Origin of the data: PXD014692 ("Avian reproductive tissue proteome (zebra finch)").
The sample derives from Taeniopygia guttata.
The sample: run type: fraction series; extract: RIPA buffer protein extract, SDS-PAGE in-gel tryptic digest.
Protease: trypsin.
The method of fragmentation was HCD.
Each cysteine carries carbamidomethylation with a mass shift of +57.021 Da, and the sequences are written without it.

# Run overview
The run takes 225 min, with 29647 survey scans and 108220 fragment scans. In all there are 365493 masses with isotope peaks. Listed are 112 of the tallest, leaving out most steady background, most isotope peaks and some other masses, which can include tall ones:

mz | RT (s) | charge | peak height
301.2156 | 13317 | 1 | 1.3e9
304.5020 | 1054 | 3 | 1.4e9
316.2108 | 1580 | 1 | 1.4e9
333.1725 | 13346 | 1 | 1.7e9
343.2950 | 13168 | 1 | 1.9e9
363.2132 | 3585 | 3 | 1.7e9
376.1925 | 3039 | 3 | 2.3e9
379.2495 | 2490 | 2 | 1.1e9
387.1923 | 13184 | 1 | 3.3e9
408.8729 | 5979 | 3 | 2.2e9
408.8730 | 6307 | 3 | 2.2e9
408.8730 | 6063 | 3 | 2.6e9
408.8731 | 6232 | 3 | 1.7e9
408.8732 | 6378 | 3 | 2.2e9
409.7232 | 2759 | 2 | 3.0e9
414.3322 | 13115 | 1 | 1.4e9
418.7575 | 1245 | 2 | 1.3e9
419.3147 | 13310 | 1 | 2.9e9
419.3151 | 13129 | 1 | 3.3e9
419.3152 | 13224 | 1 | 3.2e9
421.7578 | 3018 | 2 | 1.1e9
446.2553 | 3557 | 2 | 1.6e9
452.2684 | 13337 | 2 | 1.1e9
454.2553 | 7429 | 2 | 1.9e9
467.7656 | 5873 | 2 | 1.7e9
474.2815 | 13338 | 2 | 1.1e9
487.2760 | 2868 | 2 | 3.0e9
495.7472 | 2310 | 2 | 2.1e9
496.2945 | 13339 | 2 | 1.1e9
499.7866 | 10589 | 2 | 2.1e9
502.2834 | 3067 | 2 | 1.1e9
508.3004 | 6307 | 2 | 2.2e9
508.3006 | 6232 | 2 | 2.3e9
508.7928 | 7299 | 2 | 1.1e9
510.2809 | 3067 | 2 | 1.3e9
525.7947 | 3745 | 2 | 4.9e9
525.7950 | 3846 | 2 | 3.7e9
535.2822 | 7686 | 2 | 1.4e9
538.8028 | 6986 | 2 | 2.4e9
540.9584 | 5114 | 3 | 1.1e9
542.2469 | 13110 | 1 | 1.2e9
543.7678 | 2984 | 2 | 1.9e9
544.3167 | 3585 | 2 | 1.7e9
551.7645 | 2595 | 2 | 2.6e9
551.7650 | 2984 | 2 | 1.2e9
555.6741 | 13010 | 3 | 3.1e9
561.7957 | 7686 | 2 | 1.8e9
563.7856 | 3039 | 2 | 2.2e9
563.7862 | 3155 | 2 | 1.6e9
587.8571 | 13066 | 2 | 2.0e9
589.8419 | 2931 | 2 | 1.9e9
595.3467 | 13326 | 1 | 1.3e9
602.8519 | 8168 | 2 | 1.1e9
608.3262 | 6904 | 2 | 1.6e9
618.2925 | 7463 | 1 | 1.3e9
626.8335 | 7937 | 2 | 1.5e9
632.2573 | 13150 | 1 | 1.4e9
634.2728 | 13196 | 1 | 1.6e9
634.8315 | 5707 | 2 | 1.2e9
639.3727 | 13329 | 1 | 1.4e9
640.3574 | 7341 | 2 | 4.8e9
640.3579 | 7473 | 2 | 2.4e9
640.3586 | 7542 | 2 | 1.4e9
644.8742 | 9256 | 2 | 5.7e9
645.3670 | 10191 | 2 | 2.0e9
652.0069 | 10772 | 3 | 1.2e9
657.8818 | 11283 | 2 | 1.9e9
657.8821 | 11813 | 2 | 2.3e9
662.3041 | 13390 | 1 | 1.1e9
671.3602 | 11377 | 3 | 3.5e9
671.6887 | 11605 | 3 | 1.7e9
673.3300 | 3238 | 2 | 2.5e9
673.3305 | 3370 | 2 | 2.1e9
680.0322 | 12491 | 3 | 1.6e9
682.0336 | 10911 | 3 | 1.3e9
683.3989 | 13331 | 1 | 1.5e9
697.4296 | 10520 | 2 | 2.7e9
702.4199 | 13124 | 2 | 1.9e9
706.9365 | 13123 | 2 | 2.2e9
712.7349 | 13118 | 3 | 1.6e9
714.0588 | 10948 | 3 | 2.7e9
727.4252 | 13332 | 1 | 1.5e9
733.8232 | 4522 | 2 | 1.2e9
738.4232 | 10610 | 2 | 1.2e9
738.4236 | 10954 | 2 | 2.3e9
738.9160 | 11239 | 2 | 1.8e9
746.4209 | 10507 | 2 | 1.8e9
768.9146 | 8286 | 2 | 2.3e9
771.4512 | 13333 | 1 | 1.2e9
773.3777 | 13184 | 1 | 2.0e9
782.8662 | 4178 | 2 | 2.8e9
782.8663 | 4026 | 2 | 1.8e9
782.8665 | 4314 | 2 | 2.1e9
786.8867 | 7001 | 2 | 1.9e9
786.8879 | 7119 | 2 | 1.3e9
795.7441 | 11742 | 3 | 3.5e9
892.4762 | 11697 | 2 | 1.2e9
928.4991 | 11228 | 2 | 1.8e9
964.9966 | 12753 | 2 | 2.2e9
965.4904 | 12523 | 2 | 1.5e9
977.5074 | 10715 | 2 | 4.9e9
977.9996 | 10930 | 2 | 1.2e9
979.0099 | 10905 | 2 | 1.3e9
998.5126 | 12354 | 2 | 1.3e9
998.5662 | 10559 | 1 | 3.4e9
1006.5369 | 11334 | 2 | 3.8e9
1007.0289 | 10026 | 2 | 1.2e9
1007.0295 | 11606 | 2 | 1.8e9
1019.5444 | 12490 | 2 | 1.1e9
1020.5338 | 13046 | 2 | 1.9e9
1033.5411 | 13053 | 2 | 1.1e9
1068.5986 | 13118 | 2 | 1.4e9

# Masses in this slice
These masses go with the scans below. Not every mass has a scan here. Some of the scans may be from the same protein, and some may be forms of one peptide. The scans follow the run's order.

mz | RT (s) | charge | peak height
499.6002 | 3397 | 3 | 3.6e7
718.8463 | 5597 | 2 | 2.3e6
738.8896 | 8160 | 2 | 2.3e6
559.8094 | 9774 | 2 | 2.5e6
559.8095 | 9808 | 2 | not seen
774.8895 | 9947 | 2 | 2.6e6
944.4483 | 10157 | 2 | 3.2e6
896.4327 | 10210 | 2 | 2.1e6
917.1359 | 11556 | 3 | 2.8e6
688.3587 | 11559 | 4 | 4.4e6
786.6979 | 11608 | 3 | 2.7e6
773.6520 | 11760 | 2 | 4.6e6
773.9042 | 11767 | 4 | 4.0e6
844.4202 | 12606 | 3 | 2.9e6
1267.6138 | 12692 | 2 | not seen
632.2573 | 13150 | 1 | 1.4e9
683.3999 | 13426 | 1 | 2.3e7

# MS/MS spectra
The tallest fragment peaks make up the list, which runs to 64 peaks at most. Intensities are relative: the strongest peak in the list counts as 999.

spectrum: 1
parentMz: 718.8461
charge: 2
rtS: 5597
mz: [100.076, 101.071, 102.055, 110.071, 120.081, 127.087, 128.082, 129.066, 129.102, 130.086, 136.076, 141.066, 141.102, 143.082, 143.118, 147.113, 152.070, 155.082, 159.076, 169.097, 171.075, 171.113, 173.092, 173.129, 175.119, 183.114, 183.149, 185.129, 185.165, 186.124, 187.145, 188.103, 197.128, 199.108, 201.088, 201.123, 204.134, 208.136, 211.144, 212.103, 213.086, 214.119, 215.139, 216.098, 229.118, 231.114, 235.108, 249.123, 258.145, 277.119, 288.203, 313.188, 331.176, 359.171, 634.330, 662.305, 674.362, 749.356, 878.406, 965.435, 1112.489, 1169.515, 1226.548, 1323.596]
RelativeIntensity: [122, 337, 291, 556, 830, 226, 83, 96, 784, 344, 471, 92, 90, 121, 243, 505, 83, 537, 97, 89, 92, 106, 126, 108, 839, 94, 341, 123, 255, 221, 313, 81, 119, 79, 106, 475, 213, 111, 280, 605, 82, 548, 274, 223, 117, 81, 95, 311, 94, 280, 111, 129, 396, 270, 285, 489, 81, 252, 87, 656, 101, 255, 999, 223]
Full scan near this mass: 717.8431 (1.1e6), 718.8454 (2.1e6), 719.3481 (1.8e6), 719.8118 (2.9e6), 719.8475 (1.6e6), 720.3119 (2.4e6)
Peak annotations:
- y1, 175.119
- y2, 288.203
- y5, 634.330
- y6, 749.356
- y7, 878.406
- y8, 965.435
- y9, 1112.489
- y10, 1169.515
- y11, 1226.548
- y12, 1323.596
- y12^2, 662.305
- b2, 211.144
- a2, 183.149
- internal PGG, 212.103
- internal PGGF, 359.171
- immonium E, 102.055
- immonium F, 120.081
Potential peptides:
- IPGGFSEDSCVLR | 0.99
Source protein: T-complex protein 1 subunit gamma (CCT3, A0A674H8N3)

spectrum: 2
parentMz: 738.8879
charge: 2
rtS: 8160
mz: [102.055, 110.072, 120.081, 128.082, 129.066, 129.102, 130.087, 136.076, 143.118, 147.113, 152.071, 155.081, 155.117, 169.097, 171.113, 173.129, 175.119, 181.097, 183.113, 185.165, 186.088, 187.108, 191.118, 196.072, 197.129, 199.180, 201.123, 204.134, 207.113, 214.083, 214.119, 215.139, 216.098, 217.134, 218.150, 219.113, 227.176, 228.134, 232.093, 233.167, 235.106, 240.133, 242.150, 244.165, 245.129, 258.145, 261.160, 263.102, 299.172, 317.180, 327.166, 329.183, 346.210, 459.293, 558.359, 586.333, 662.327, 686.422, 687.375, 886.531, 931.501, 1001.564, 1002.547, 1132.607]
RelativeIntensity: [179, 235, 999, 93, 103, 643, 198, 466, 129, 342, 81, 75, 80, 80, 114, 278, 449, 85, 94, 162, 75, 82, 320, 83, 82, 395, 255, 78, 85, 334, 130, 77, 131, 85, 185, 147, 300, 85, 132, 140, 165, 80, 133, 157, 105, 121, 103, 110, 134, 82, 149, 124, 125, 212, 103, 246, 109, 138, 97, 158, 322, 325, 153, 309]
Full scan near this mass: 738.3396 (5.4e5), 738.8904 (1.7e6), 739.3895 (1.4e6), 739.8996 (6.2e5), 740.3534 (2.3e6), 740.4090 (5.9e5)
Peak annotations:
- y1, 147.113
- y2, 218.150
- y3, 346.210
- y4, 459.293
- y5, 558.359
- y6, 686.422
- y8, 886.531
- y9, 1001.564
- y10, 1132.607
- b3, 232.093
- y1-18, 129.102
- y1-17, 130.087
- y2-17, 201.123
- y3-17, 329.183
- b3-18, 214.083
- b4-18, 327.166
Potential peptides:
- GSSLMDTVQVLQAK | 0.99
Source protein: Dynactin subunit 2 (DCTN2, H0ZY45)

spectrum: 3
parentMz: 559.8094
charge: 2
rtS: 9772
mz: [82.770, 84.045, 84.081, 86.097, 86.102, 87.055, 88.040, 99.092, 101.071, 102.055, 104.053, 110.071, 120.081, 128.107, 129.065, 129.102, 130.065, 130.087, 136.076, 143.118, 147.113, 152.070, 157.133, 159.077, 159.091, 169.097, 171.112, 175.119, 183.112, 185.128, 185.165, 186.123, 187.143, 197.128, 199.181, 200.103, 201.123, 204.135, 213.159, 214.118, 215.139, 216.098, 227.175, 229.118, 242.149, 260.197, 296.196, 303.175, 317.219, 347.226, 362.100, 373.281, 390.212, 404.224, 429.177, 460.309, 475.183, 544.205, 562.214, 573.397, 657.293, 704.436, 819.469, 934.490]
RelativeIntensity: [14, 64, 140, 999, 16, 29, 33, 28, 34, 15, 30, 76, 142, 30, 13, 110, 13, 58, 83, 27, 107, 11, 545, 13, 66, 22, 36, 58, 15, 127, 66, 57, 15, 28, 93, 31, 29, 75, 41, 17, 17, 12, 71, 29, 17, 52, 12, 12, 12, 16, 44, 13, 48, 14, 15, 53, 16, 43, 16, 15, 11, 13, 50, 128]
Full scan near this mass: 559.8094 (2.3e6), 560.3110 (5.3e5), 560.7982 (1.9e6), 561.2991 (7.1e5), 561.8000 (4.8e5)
Peak annotations:
- y1, 147.113
- y2, 260.197
- y3, 373.281
- y4, 460.309
- y5, 573.397
- y6, 704.436
- y7, 819.469
- y8, 934.490
- b2, 185.128
- y1-18, 129.102
- y1-17, 130.087
- a2, 157.133
- internal IS-18, 183.112
- internal IL-28, 199.181
- internal IS, 201.123
- internal IL, 227.175
- internal LD, 229.118
- internal DDM, 362.100
- internal LDDM, 475.183
- immonium K-17, 84.081
- immonium L/I, 86.097
- immonium D, 88.040
- immonium M, 104.053
Potential peptides:
- ALDDMISILK | 0.99
Source protein: T-complex protein 1 subunit gamma (CCT3, A0A674H8N3)

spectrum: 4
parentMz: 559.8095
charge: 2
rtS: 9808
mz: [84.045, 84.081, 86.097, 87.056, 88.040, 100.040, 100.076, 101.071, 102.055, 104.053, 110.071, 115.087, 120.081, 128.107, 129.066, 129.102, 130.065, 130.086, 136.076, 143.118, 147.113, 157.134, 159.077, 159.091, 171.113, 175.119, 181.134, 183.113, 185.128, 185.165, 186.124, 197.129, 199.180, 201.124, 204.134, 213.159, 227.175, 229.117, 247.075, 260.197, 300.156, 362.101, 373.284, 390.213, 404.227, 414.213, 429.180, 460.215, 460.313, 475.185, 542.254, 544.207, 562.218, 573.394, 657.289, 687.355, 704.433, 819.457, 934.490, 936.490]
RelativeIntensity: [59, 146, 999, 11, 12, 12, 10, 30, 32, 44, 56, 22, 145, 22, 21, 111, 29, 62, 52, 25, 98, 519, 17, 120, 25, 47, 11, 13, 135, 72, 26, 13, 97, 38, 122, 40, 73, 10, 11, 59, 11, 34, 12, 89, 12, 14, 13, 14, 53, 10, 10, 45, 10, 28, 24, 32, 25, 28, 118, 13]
The same precursor as scan 3. The peaks in common include that scan's y1, y2, y3, y4, y5, y6, y7 and y8.
Peak annotations:
- y1, 147.113
- y2, 260.197
- y3, 373.284
- y4, 460.313
- y5, 573.394
- y6, 704.433
- y7, 819.457
- y8, 934.490
- b2, 185.128
- b3, 300.156
- y1-18, 129.102
- y1-17, 130.086
- a2, 157.134
- internal IS-18, 183.113
- internal IL-28, 199.180
- internal IS, 201.124
- internal IL, 227.175
- internal LD, 229.117
- internal DM, 247.075
- internal DDM, 362.101
- internal LDDM, 475.185
- immonium K-17, 84.081
- immonium L/I, 86.097
- immonium D, 88.040
- immonium M, 104.053
Potential peptides:
- ALDDMISILK | 0.99
Source protein: T-complex protein 1 subunit gamma (CCT3, A0A674H8N3)

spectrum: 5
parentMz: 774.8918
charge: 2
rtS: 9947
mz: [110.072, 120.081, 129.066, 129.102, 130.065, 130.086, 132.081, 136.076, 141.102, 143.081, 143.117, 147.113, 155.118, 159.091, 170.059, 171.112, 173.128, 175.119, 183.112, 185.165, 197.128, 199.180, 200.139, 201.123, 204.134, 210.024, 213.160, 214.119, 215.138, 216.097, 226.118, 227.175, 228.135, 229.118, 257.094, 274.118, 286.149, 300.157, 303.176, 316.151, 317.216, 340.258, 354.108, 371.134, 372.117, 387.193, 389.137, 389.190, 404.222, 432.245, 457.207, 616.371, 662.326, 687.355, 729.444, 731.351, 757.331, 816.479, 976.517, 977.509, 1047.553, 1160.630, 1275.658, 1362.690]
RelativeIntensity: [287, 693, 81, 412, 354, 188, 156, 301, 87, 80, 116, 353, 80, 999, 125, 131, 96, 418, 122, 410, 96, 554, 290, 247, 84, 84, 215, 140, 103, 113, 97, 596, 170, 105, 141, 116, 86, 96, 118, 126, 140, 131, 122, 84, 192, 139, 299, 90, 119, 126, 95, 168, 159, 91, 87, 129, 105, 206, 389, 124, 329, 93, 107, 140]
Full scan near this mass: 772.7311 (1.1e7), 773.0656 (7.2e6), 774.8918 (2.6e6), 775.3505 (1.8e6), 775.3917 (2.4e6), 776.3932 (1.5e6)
Peak annotations:
- y1, 147.113
- y3, 317.216
- y4, 432.245
- y6, 616.371
- y7, 729.444
- y8, 816.479
- y9, 976.517
- y10, 1047.553
- y11, 1160.630
- y12, 1275.658
- y13, 1362.690
- b2, 274.118
- y1-18, 129.102
- y1-17, 130.086
- b3-18, 371.134
- internal DLA, 300.157
- internal SDL, 316.151
- immonium W, 159.091
Potential peptides:
- WSDLACSIALDAVK | 0.99
Source protein: T-complex protein 1 subunit gamma (CCT3, A0A674H8N3)

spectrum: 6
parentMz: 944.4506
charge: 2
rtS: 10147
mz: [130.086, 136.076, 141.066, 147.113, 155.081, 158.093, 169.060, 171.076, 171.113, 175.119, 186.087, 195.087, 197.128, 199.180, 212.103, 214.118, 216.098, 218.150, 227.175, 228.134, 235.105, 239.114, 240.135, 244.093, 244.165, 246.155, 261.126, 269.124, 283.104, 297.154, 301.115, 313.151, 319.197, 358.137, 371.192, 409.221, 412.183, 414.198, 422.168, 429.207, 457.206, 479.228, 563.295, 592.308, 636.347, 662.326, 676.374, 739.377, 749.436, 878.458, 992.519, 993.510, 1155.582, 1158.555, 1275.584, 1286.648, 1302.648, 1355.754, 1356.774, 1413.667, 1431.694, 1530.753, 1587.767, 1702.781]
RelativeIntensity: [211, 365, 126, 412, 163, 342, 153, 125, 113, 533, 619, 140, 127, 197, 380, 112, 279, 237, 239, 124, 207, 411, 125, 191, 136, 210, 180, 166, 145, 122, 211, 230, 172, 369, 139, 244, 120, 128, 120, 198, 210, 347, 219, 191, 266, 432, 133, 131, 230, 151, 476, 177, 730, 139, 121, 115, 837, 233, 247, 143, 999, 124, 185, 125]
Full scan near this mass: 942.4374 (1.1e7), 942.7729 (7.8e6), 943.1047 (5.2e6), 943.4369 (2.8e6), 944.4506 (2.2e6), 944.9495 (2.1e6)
Peak annotations:
- y1, 175.119
- y2, 246.155
- y3, 409.221
- y5, 636.347
- y6, 749.436
- y8, 992.519
- y9, 1155.582
- y10, 1302.648
- y11, 1431.694
- y12, 1530.753
- y13, 1587.767
- b2, 186.087
- b3, 301.115
- b4, 358.137
- b5, 457.206
- y11-18, 1413.667
- b2-17, 169.060
- b3-18, 283.104
- a2, 158.093
- a5, 429.207
- internal NE-28, 216.098
- internal IN, 228.134
- internal NE, 244.093
- immonium Y, 136.076
Potential peptides:
- NADGVEFYNEINLYAR | 0.99
Source protein: CS domain-containing protein (B5G0B0)

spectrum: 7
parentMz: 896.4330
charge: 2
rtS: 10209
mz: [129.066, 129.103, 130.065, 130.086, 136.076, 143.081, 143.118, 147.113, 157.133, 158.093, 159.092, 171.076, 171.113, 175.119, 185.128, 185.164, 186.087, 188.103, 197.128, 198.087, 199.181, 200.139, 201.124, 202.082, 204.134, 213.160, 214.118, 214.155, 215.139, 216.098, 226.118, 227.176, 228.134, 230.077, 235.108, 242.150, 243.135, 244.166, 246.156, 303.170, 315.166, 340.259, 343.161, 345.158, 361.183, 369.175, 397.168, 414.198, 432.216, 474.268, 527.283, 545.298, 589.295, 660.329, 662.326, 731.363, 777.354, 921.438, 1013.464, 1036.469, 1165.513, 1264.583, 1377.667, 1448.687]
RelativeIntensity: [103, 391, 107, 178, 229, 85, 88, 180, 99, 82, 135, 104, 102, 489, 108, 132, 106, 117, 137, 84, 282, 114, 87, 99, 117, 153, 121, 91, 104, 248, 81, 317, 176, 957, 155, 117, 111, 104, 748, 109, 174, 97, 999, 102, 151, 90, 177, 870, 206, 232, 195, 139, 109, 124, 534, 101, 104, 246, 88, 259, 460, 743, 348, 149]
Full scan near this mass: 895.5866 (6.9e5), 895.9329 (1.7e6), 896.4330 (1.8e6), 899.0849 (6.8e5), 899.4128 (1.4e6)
Peak annotations:
- y1, 175.119
- y2, 246.156
- y3, 361.183
- y4, 474.268
- y5, 589.295
- y6, 660.329
- y8, 921.438
- y9, 1036.469
- y10, 1165.513
- y11, 1264.583
- y12, 1377.667
- b2, 230.077
- b3, 343.161
- b4, 414.198
- b5, 527.283
- y1-17, 158.093
- b4-17, 397.168
- a2, 202.082
- a3, 315.166
- internal LA-28, 157.133
- internal LA, 185.128
- internal IV-28, 185.164
- internal NL-28, 200.139
- internal IV, 213.160
- internal NL, 228.134
Potential peptides:
- DNLAIVEDNFADIDAR via the M+1 peak | 0.99
Source protein: Dynactin subunit 2 (DCTN2, H0ZY45)

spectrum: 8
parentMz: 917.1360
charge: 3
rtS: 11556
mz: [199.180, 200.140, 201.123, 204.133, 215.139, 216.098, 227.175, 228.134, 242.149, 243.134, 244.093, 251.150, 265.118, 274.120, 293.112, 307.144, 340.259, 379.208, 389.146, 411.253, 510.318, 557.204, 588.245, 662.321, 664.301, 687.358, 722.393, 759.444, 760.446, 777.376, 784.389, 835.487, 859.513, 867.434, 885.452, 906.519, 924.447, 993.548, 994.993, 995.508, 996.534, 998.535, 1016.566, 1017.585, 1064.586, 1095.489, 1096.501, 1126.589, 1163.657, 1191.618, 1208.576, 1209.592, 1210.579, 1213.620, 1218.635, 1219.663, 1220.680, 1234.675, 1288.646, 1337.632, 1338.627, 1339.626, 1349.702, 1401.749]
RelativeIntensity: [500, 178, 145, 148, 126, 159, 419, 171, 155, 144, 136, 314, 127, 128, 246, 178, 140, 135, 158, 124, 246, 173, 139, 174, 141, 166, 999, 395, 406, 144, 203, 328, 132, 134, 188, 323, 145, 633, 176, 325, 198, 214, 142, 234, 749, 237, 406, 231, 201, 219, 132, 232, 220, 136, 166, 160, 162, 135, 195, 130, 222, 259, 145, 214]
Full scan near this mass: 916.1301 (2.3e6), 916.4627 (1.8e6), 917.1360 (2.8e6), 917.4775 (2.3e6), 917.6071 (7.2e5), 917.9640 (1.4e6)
Peak annotations:
- y3, 411.253
- y4, 510.318
- y6, 722.393
- y7, 835.487
- y8, 906.519
- y9, 993.548
- y10, 1064.586
- y11, 1163.657
- y12, 1234.675
- y13, 1349.702
- b2, 251.150
- b3, 379.208
- b6, 784.389
- b7, 885.452
- b8, 998.535
- b9, 1126.589
- b10, 1213.620
- b7-18, 867.434
- internal AVA, 242.149
- internal SWD, 389.146
Potential peptides:
- IHQLYETLQSWDAVASALPDVVHR via the M+1 peak | 0.98
Source protein: Dynactin subunit 2 (DCTN2, H0ZY45)

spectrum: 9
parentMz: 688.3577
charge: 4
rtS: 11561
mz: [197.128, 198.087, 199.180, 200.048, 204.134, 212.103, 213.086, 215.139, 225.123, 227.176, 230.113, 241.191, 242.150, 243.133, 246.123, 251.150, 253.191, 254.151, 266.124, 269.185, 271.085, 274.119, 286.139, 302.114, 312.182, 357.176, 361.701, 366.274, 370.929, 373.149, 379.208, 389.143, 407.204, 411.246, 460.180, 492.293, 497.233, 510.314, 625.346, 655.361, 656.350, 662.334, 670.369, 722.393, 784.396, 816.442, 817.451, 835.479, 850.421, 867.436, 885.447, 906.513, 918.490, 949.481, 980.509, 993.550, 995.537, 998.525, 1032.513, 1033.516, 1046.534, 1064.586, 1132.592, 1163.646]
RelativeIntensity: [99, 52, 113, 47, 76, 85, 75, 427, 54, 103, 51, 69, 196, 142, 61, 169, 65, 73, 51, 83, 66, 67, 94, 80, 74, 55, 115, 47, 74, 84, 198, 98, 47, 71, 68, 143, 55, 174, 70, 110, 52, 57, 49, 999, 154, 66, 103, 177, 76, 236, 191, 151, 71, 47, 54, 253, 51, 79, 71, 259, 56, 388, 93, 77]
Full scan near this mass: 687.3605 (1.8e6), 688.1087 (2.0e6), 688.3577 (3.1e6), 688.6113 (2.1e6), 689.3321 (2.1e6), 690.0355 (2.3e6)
Peak annotations:
- y2, 312.182
- y3, 411.246
- y4, 510.314
- y5, 625.346
- y6, 722.393
- y6^2, 361.701
- y7, 835.479
- y8, 906.513
- y9, 993.550
- y10, 1064.586
- y11, 1163.646
- b2, 251.150
- b3, 379.208
- b4, 492.293
- b5, 655.361
- b6, 784.396
- b7, 885.447
- b8, 998.525
- b7-18, 867.436
- internal TL-18, 197.128
- internal ASA-18, 212.103
- internal PD, 213.086
- internal TL, 215.139
- internal ASA, 230.113
- internal QL, 242.150
- internal SW-28, 246.123
- internal HQ, 266.124
- internal SW, 274.119
- internal DAV, 286.139
- internal WD, 302.114
- internal DAVA, 357.176
- internal WDA, 373.149
- internal SWD, 389.143
- internal SWDA, 460.180
Potential peptides:
- IHQLYETLQSWDAVASALPDVVHR via the M+2 peak | 0.95
Source protein: Dynactin subunit 2 (DCTN2, H0ZY45)

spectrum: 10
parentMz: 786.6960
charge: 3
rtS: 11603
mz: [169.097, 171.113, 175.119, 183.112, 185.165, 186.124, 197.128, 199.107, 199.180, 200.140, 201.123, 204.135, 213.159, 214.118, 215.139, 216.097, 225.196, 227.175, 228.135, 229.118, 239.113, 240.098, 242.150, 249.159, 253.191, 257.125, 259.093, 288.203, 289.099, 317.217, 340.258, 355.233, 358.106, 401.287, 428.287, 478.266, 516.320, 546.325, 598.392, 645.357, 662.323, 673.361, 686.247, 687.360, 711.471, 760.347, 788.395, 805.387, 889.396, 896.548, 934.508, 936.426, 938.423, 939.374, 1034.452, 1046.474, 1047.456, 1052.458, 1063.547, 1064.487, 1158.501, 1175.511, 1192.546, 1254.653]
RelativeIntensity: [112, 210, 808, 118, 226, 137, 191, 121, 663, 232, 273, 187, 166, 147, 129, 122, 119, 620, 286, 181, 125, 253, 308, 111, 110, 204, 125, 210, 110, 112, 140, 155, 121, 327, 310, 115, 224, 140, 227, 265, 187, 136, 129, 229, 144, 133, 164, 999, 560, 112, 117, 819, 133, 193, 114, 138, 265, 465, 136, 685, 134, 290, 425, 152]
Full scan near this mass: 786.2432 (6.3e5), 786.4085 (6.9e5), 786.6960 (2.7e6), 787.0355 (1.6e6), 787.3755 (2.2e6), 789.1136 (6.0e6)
Peak annotations:
- y1, 175.119
- y2, 288.203
- y3, 401.287
- y5, 645.357
- y6, 805.387
- y7, 936.426
- y8, 1064.487
- y9, 1192.546
- b2, 227.175
- b3, 355.233
- b6, 760.347
- b7, 889.396
- b8, 1052.458
- y8-18, 1046.474
- y8-17, 1047.456
- y9-17, 1175.511
- b8-18, 1034.452
- a2, 199.180
- internal DL-28, 201.123
- internal DL, 229.118
- internal LQ, 242.150
- internal QQ, 257.125
- internal EE, 259.093
Potential peptides:
- ILQM[+15.9949]EEEYIQQMCEDLIR via the M+1 peak | 0.99
Source protein: T-complex protein 1 subunit gamma (CCT3, A0A674H8N3)

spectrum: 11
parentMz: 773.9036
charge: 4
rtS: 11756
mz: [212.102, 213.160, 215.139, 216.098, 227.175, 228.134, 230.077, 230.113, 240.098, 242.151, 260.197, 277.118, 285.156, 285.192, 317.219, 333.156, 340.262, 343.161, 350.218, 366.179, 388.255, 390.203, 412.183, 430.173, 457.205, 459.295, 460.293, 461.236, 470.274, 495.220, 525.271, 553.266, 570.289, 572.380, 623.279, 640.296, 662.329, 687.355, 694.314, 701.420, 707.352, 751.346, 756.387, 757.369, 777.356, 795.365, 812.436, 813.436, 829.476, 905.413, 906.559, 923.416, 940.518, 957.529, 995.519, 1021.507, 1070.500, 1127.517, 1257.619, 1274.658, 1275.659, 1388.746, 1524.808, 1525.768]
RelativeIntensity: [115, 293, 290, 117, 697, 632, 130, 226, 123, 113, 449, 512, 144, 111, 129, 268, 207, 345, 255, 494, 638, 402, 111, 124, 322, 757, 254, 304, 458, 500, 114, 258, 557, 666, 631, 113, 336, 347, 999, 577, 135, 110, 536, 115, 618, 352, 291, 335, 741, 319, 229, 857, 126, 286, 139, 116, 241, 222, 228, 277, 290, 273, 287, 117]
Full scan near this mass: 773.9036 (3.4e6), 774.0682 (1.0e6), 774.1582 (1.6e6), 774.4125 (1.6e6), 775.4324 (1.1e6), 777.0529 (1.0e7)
Peak annotations:
- y2, 260.197
- y4, 388.255
- y5, 459.295
- y6, 572.380
- y7, 701.420
- y8, 829.476
- y9, 957.529
- y12, 1274.658
- y14, 1524.808
- y15^2, 812.436
- b3, 366.179
- b4, 495.220
- b5, 623.279
- b6, 694.314
- b7, 795.365
- b8, 923.416
- b9, 1070.500
- b10, 1127.517
- y9-17, 940.518
- y9-18^2, 470.274
- y12-17, 1257.619
- b7-18, 777.356
- b8-18, 905.413
- internal TQ-18, 212.102
- internal VL, 213.160
- internal QV, 228.134
- internal TQ, 230.113
- internal IAG, 242.151
- internal GQV, 285.156
- internal QFG, 333.156
- internal LVH, 350.218
- y12 isotope, 1275.659
Potential peptides:
- DLHEQATQFGQVLVHLDTTQQEIAGALK via the M+2 peak | 0.98
Source protein: Dynactin subunit 2 (DCTN2, H0ZY45)

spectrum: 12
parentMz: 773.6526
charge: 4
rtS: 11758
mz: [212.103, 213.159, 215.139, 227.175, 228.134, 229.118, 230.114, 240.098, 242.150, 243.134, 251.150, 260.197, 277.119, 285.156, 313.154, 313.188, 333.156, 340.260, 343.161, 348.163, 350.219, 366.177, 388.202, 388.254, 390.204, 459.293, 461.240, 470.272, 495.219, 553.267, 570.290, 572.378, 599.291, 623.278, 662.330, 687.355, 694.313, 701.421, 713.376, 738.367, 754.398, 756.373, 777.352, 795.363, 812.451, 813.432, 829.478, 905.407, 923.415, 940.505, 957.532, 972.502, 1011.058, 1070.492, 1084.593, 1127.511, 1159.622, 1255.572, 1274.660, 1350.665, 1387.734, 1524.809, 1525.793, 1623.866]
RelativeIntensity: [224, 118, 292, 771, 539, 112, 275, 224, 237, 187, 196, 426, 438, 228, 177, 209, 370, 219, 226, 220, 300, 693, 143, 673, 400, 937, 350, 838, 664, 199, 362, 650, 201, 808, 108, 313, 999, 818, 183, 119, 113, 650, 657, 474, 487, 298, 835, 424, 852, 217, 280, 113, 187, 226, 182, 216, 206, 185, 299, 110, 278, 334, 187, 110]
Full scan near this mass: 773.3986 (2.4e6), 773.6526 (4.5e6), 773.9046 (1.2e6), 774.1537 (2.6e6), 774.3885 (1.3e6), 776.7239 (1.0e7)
Peak annotations:
- y2, 260.197
- y4, 388.254
- y5, 459.293
- y6, 572.378
- y7, 701.421
- y8, 829.478
- y9, 957.532
- y11, 1159.622
- y12, 1274.660
- y13, 1387.734
- y14, 1524.809
- y15, 1623.866
- y19^2, 1011.058
- y20^2, 1084.593
- b2, 229.118
- b3, 366.177
- b4, 495.219
- b5, 623.278
- b6, 694.313
- b7, 795.363
- b8, 923.415
- b9, 1070.492
- b10, 1127.511
- b11, 1255.572
- y9-17, 940.505
- y9-18^2, 470.272
- y14-17^2, 754.398
- b3-18, 348.163
- b7-18, 777.352
- b8-18, 905.407
- internal TQ-18, 212.103
- internal VL, 213.159
- internal EI-28, 215.139
- internal QV, 228.134
- internal TQ, 230.114
- internal IAG, 242.150
- internal EI, 243.134
- internal LH, 251.150
- internal GQV, 285.156
- internal IAGA, 313.188
- internal QFG, 333.156
- internal LVH, 350.219
Potential peptides:
- DLHEQATQFGQVLVHLDTTQQEIAGALK via the M+1 peak | 0.99
Source protein: Dynactin subunit 2 (DCTN2, H0ZY45)

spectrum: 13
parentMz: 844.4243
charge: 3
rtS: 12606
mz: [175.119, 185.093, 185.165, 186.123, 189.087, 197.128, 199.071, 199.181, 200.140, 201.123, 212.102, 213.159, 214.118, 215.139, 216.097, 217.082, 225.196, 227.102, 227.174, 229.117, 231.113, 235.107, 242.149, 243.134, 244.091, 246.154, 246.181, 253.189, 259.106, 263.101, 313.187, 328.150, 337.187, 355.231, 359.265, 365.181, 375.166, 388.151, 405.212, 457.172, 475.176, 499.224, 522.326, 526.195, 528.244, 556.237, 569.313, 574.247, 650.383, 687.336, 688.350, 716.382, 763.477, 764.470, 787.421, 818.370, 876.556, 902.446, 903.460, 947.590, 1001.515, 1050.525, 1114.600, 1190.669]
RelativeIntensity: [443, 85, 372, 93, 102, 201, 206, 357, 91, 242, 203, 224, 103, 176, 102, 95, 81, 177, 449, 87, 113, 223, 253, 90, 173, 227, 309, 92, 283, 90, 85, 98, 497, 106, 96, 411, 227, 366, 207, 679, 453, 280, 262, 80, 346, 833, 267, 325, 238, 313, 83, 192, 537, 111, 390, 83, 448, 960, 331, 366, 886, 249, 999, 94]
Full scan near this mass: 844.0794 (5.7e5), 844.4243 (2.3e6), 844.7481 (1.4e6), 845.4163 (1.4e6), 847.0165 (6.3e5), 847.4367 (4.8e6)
Peak annotations:
- y2, 246.181
- y3, 359.265
- y4, 522.326
- y5, 650.383
- y6, 763.477
- y7, 876.556
- y8, 947.590
- y10, 1190.669
- b2, 189.087
- b5, 475.176
- b5-18, 457.172
- b8-18, 818.370
- internal GGE, 244.091
- internal QAL, 313.187
- internal LLQ, 355.231
- internal LQY, 405.212
Potential peptides:
- STNGDTFLGGEDFDQALLQYIVK | 0.90
Source protein: Stress-70 protein, mitochondrial (HSPA9, H0ZX08)

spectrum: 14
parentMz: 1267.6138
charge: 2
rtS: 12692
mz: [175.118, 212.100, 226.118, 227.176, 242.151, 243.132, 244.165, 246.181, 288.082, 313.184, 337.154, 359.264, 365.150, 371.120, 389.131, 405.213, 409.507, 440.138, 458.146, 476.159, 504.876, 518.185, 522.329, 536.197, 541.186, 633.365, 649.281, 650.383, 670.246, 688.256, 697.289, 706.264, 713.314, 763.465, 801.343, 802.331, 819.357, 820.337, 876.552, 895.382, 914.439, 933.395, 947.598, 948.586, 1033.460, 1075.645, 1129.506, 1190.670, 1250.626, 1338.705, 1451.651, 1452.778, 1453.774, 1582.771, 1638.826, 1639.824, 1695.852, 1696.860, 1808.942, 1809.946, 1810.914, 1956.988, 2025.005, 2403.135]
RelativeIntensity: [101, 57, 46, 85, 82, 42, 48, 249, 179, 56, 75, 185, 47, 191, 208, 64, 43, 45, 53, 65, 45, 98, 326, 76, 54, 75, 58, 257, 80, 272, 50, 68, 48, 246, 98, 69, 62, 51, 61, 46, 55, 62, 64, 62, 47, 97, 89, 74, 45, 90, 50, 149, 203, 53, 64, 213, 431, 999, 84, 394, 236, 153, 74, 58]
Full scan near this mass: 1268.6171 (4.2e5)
Peak annotations:
- y2, 246.181
- y3, 359.264
- y4, 522.329
- y5, 650.383
- y6, 763.465
- y7, 876.552
- y8, 947.598
- y9, 1075.645
- y10, 1190.670
- y12, 1452.778
- y14, 1638.826
- y15, 1695.852
- y16, 1808.942
- b5, 476.159
- y5-17, 633.365
- b5-18, 458.146
- b7-18, 706.264
- b8-18, 819.357
- b8-17, 820.337
- b10-18, 933.395
- internal N[+0.9840]GD, 288.082
- internal QAL, 313.184
- internal TN[+0.9840]GD, 389.131
- internal LQY, 405.213
- y12 isotope, 1453.774
- y14 isotope, 1639.824
- y15 isotope, 1696.860
- y16 isotope, 1809.946
Potential peptides:
- STN[+0.9840]GDTFLGGEDFDQALLQYIVK via the M+2 peak | 0.90
Source protein: Stress-70 protein, mitochondrial (HSPA9, H0ZX08)

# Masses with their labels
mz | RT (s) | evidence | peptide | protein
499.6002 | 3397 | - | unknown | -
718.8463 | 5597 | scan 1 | IPGGFSEDSCVLR | CCT3
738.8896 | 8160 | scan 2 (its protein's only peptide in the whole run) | GSSLMDTVQVLQAK | DCTN2 (rests on one peptide)
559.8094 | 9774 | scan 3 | ALDDMISILK | CCT3
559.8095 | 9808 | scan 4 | ALDDMISILK | CCT3
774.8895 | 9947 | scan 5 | WSDLACSIALDAVK | CCT3
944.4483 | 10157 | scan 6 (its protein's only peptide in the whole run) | NADGVEFYNEINLYAR | CS domain-containing protein (B5G0B0) (rests on one peptide)
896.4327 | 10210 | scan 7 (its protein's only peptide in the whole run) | DNLAIVEDNFADIDAR via the M+1 peak | DCTN2 (rests on one peptide)
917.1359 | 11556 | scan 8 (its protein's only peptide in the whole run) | IHQLYETLQSWDAVASALPDVVHR via the M+1 peak | DCTN2 (rests on one peptide)
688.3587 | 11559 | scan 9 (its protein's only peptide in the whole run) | IHQLYETLQSWDAVASALPDVVHR via the M+2 peak | DCTN2 (rests on one peptide)
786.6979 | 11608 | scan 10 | ILQM[+15.9949]EEEYIQQMCEDLIR via the M+1 peak | CCT3
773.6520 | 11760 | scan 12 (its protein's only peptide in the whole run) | DLHEQATQFGQVLVHLDTTQQEIAGALK via the M+1 peak | DCTN2 (rests on one peptide)
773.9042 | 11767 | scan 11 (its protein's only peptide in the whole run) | DLHEQATQFGQVLVHLDTTQQEIAGALK via the M+2 peak | DCTN2 (rests on one peptide)
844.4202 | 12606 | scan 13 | STNGDTFLGGEDFDQALLQYIVK | HSPA9
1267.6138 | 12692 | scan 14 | STN[+0.9840]GDTFLGGEDFDQALLQYIVK via the M+2 peak | HSPA9
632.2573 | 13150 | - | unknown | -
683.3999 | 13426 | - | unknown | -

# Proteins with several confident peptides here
- Scans 1, 3, 4, 5 and 10: 4 peptides of T-complex protein 1 subunit gamma (CCT3, A0A674H8N3). These scans cover residues 129-138, 168-181, 204-216 and 267-284 of its 560 residues.
- Scans 2, 7, 8, 9, 11 and 12: 4 peptides of Dynactin subunit 2 (DCTN2, H0ZY45). These scans cover residues 230-243, 285-308, 314-341 and 356-371 of its 377 residues.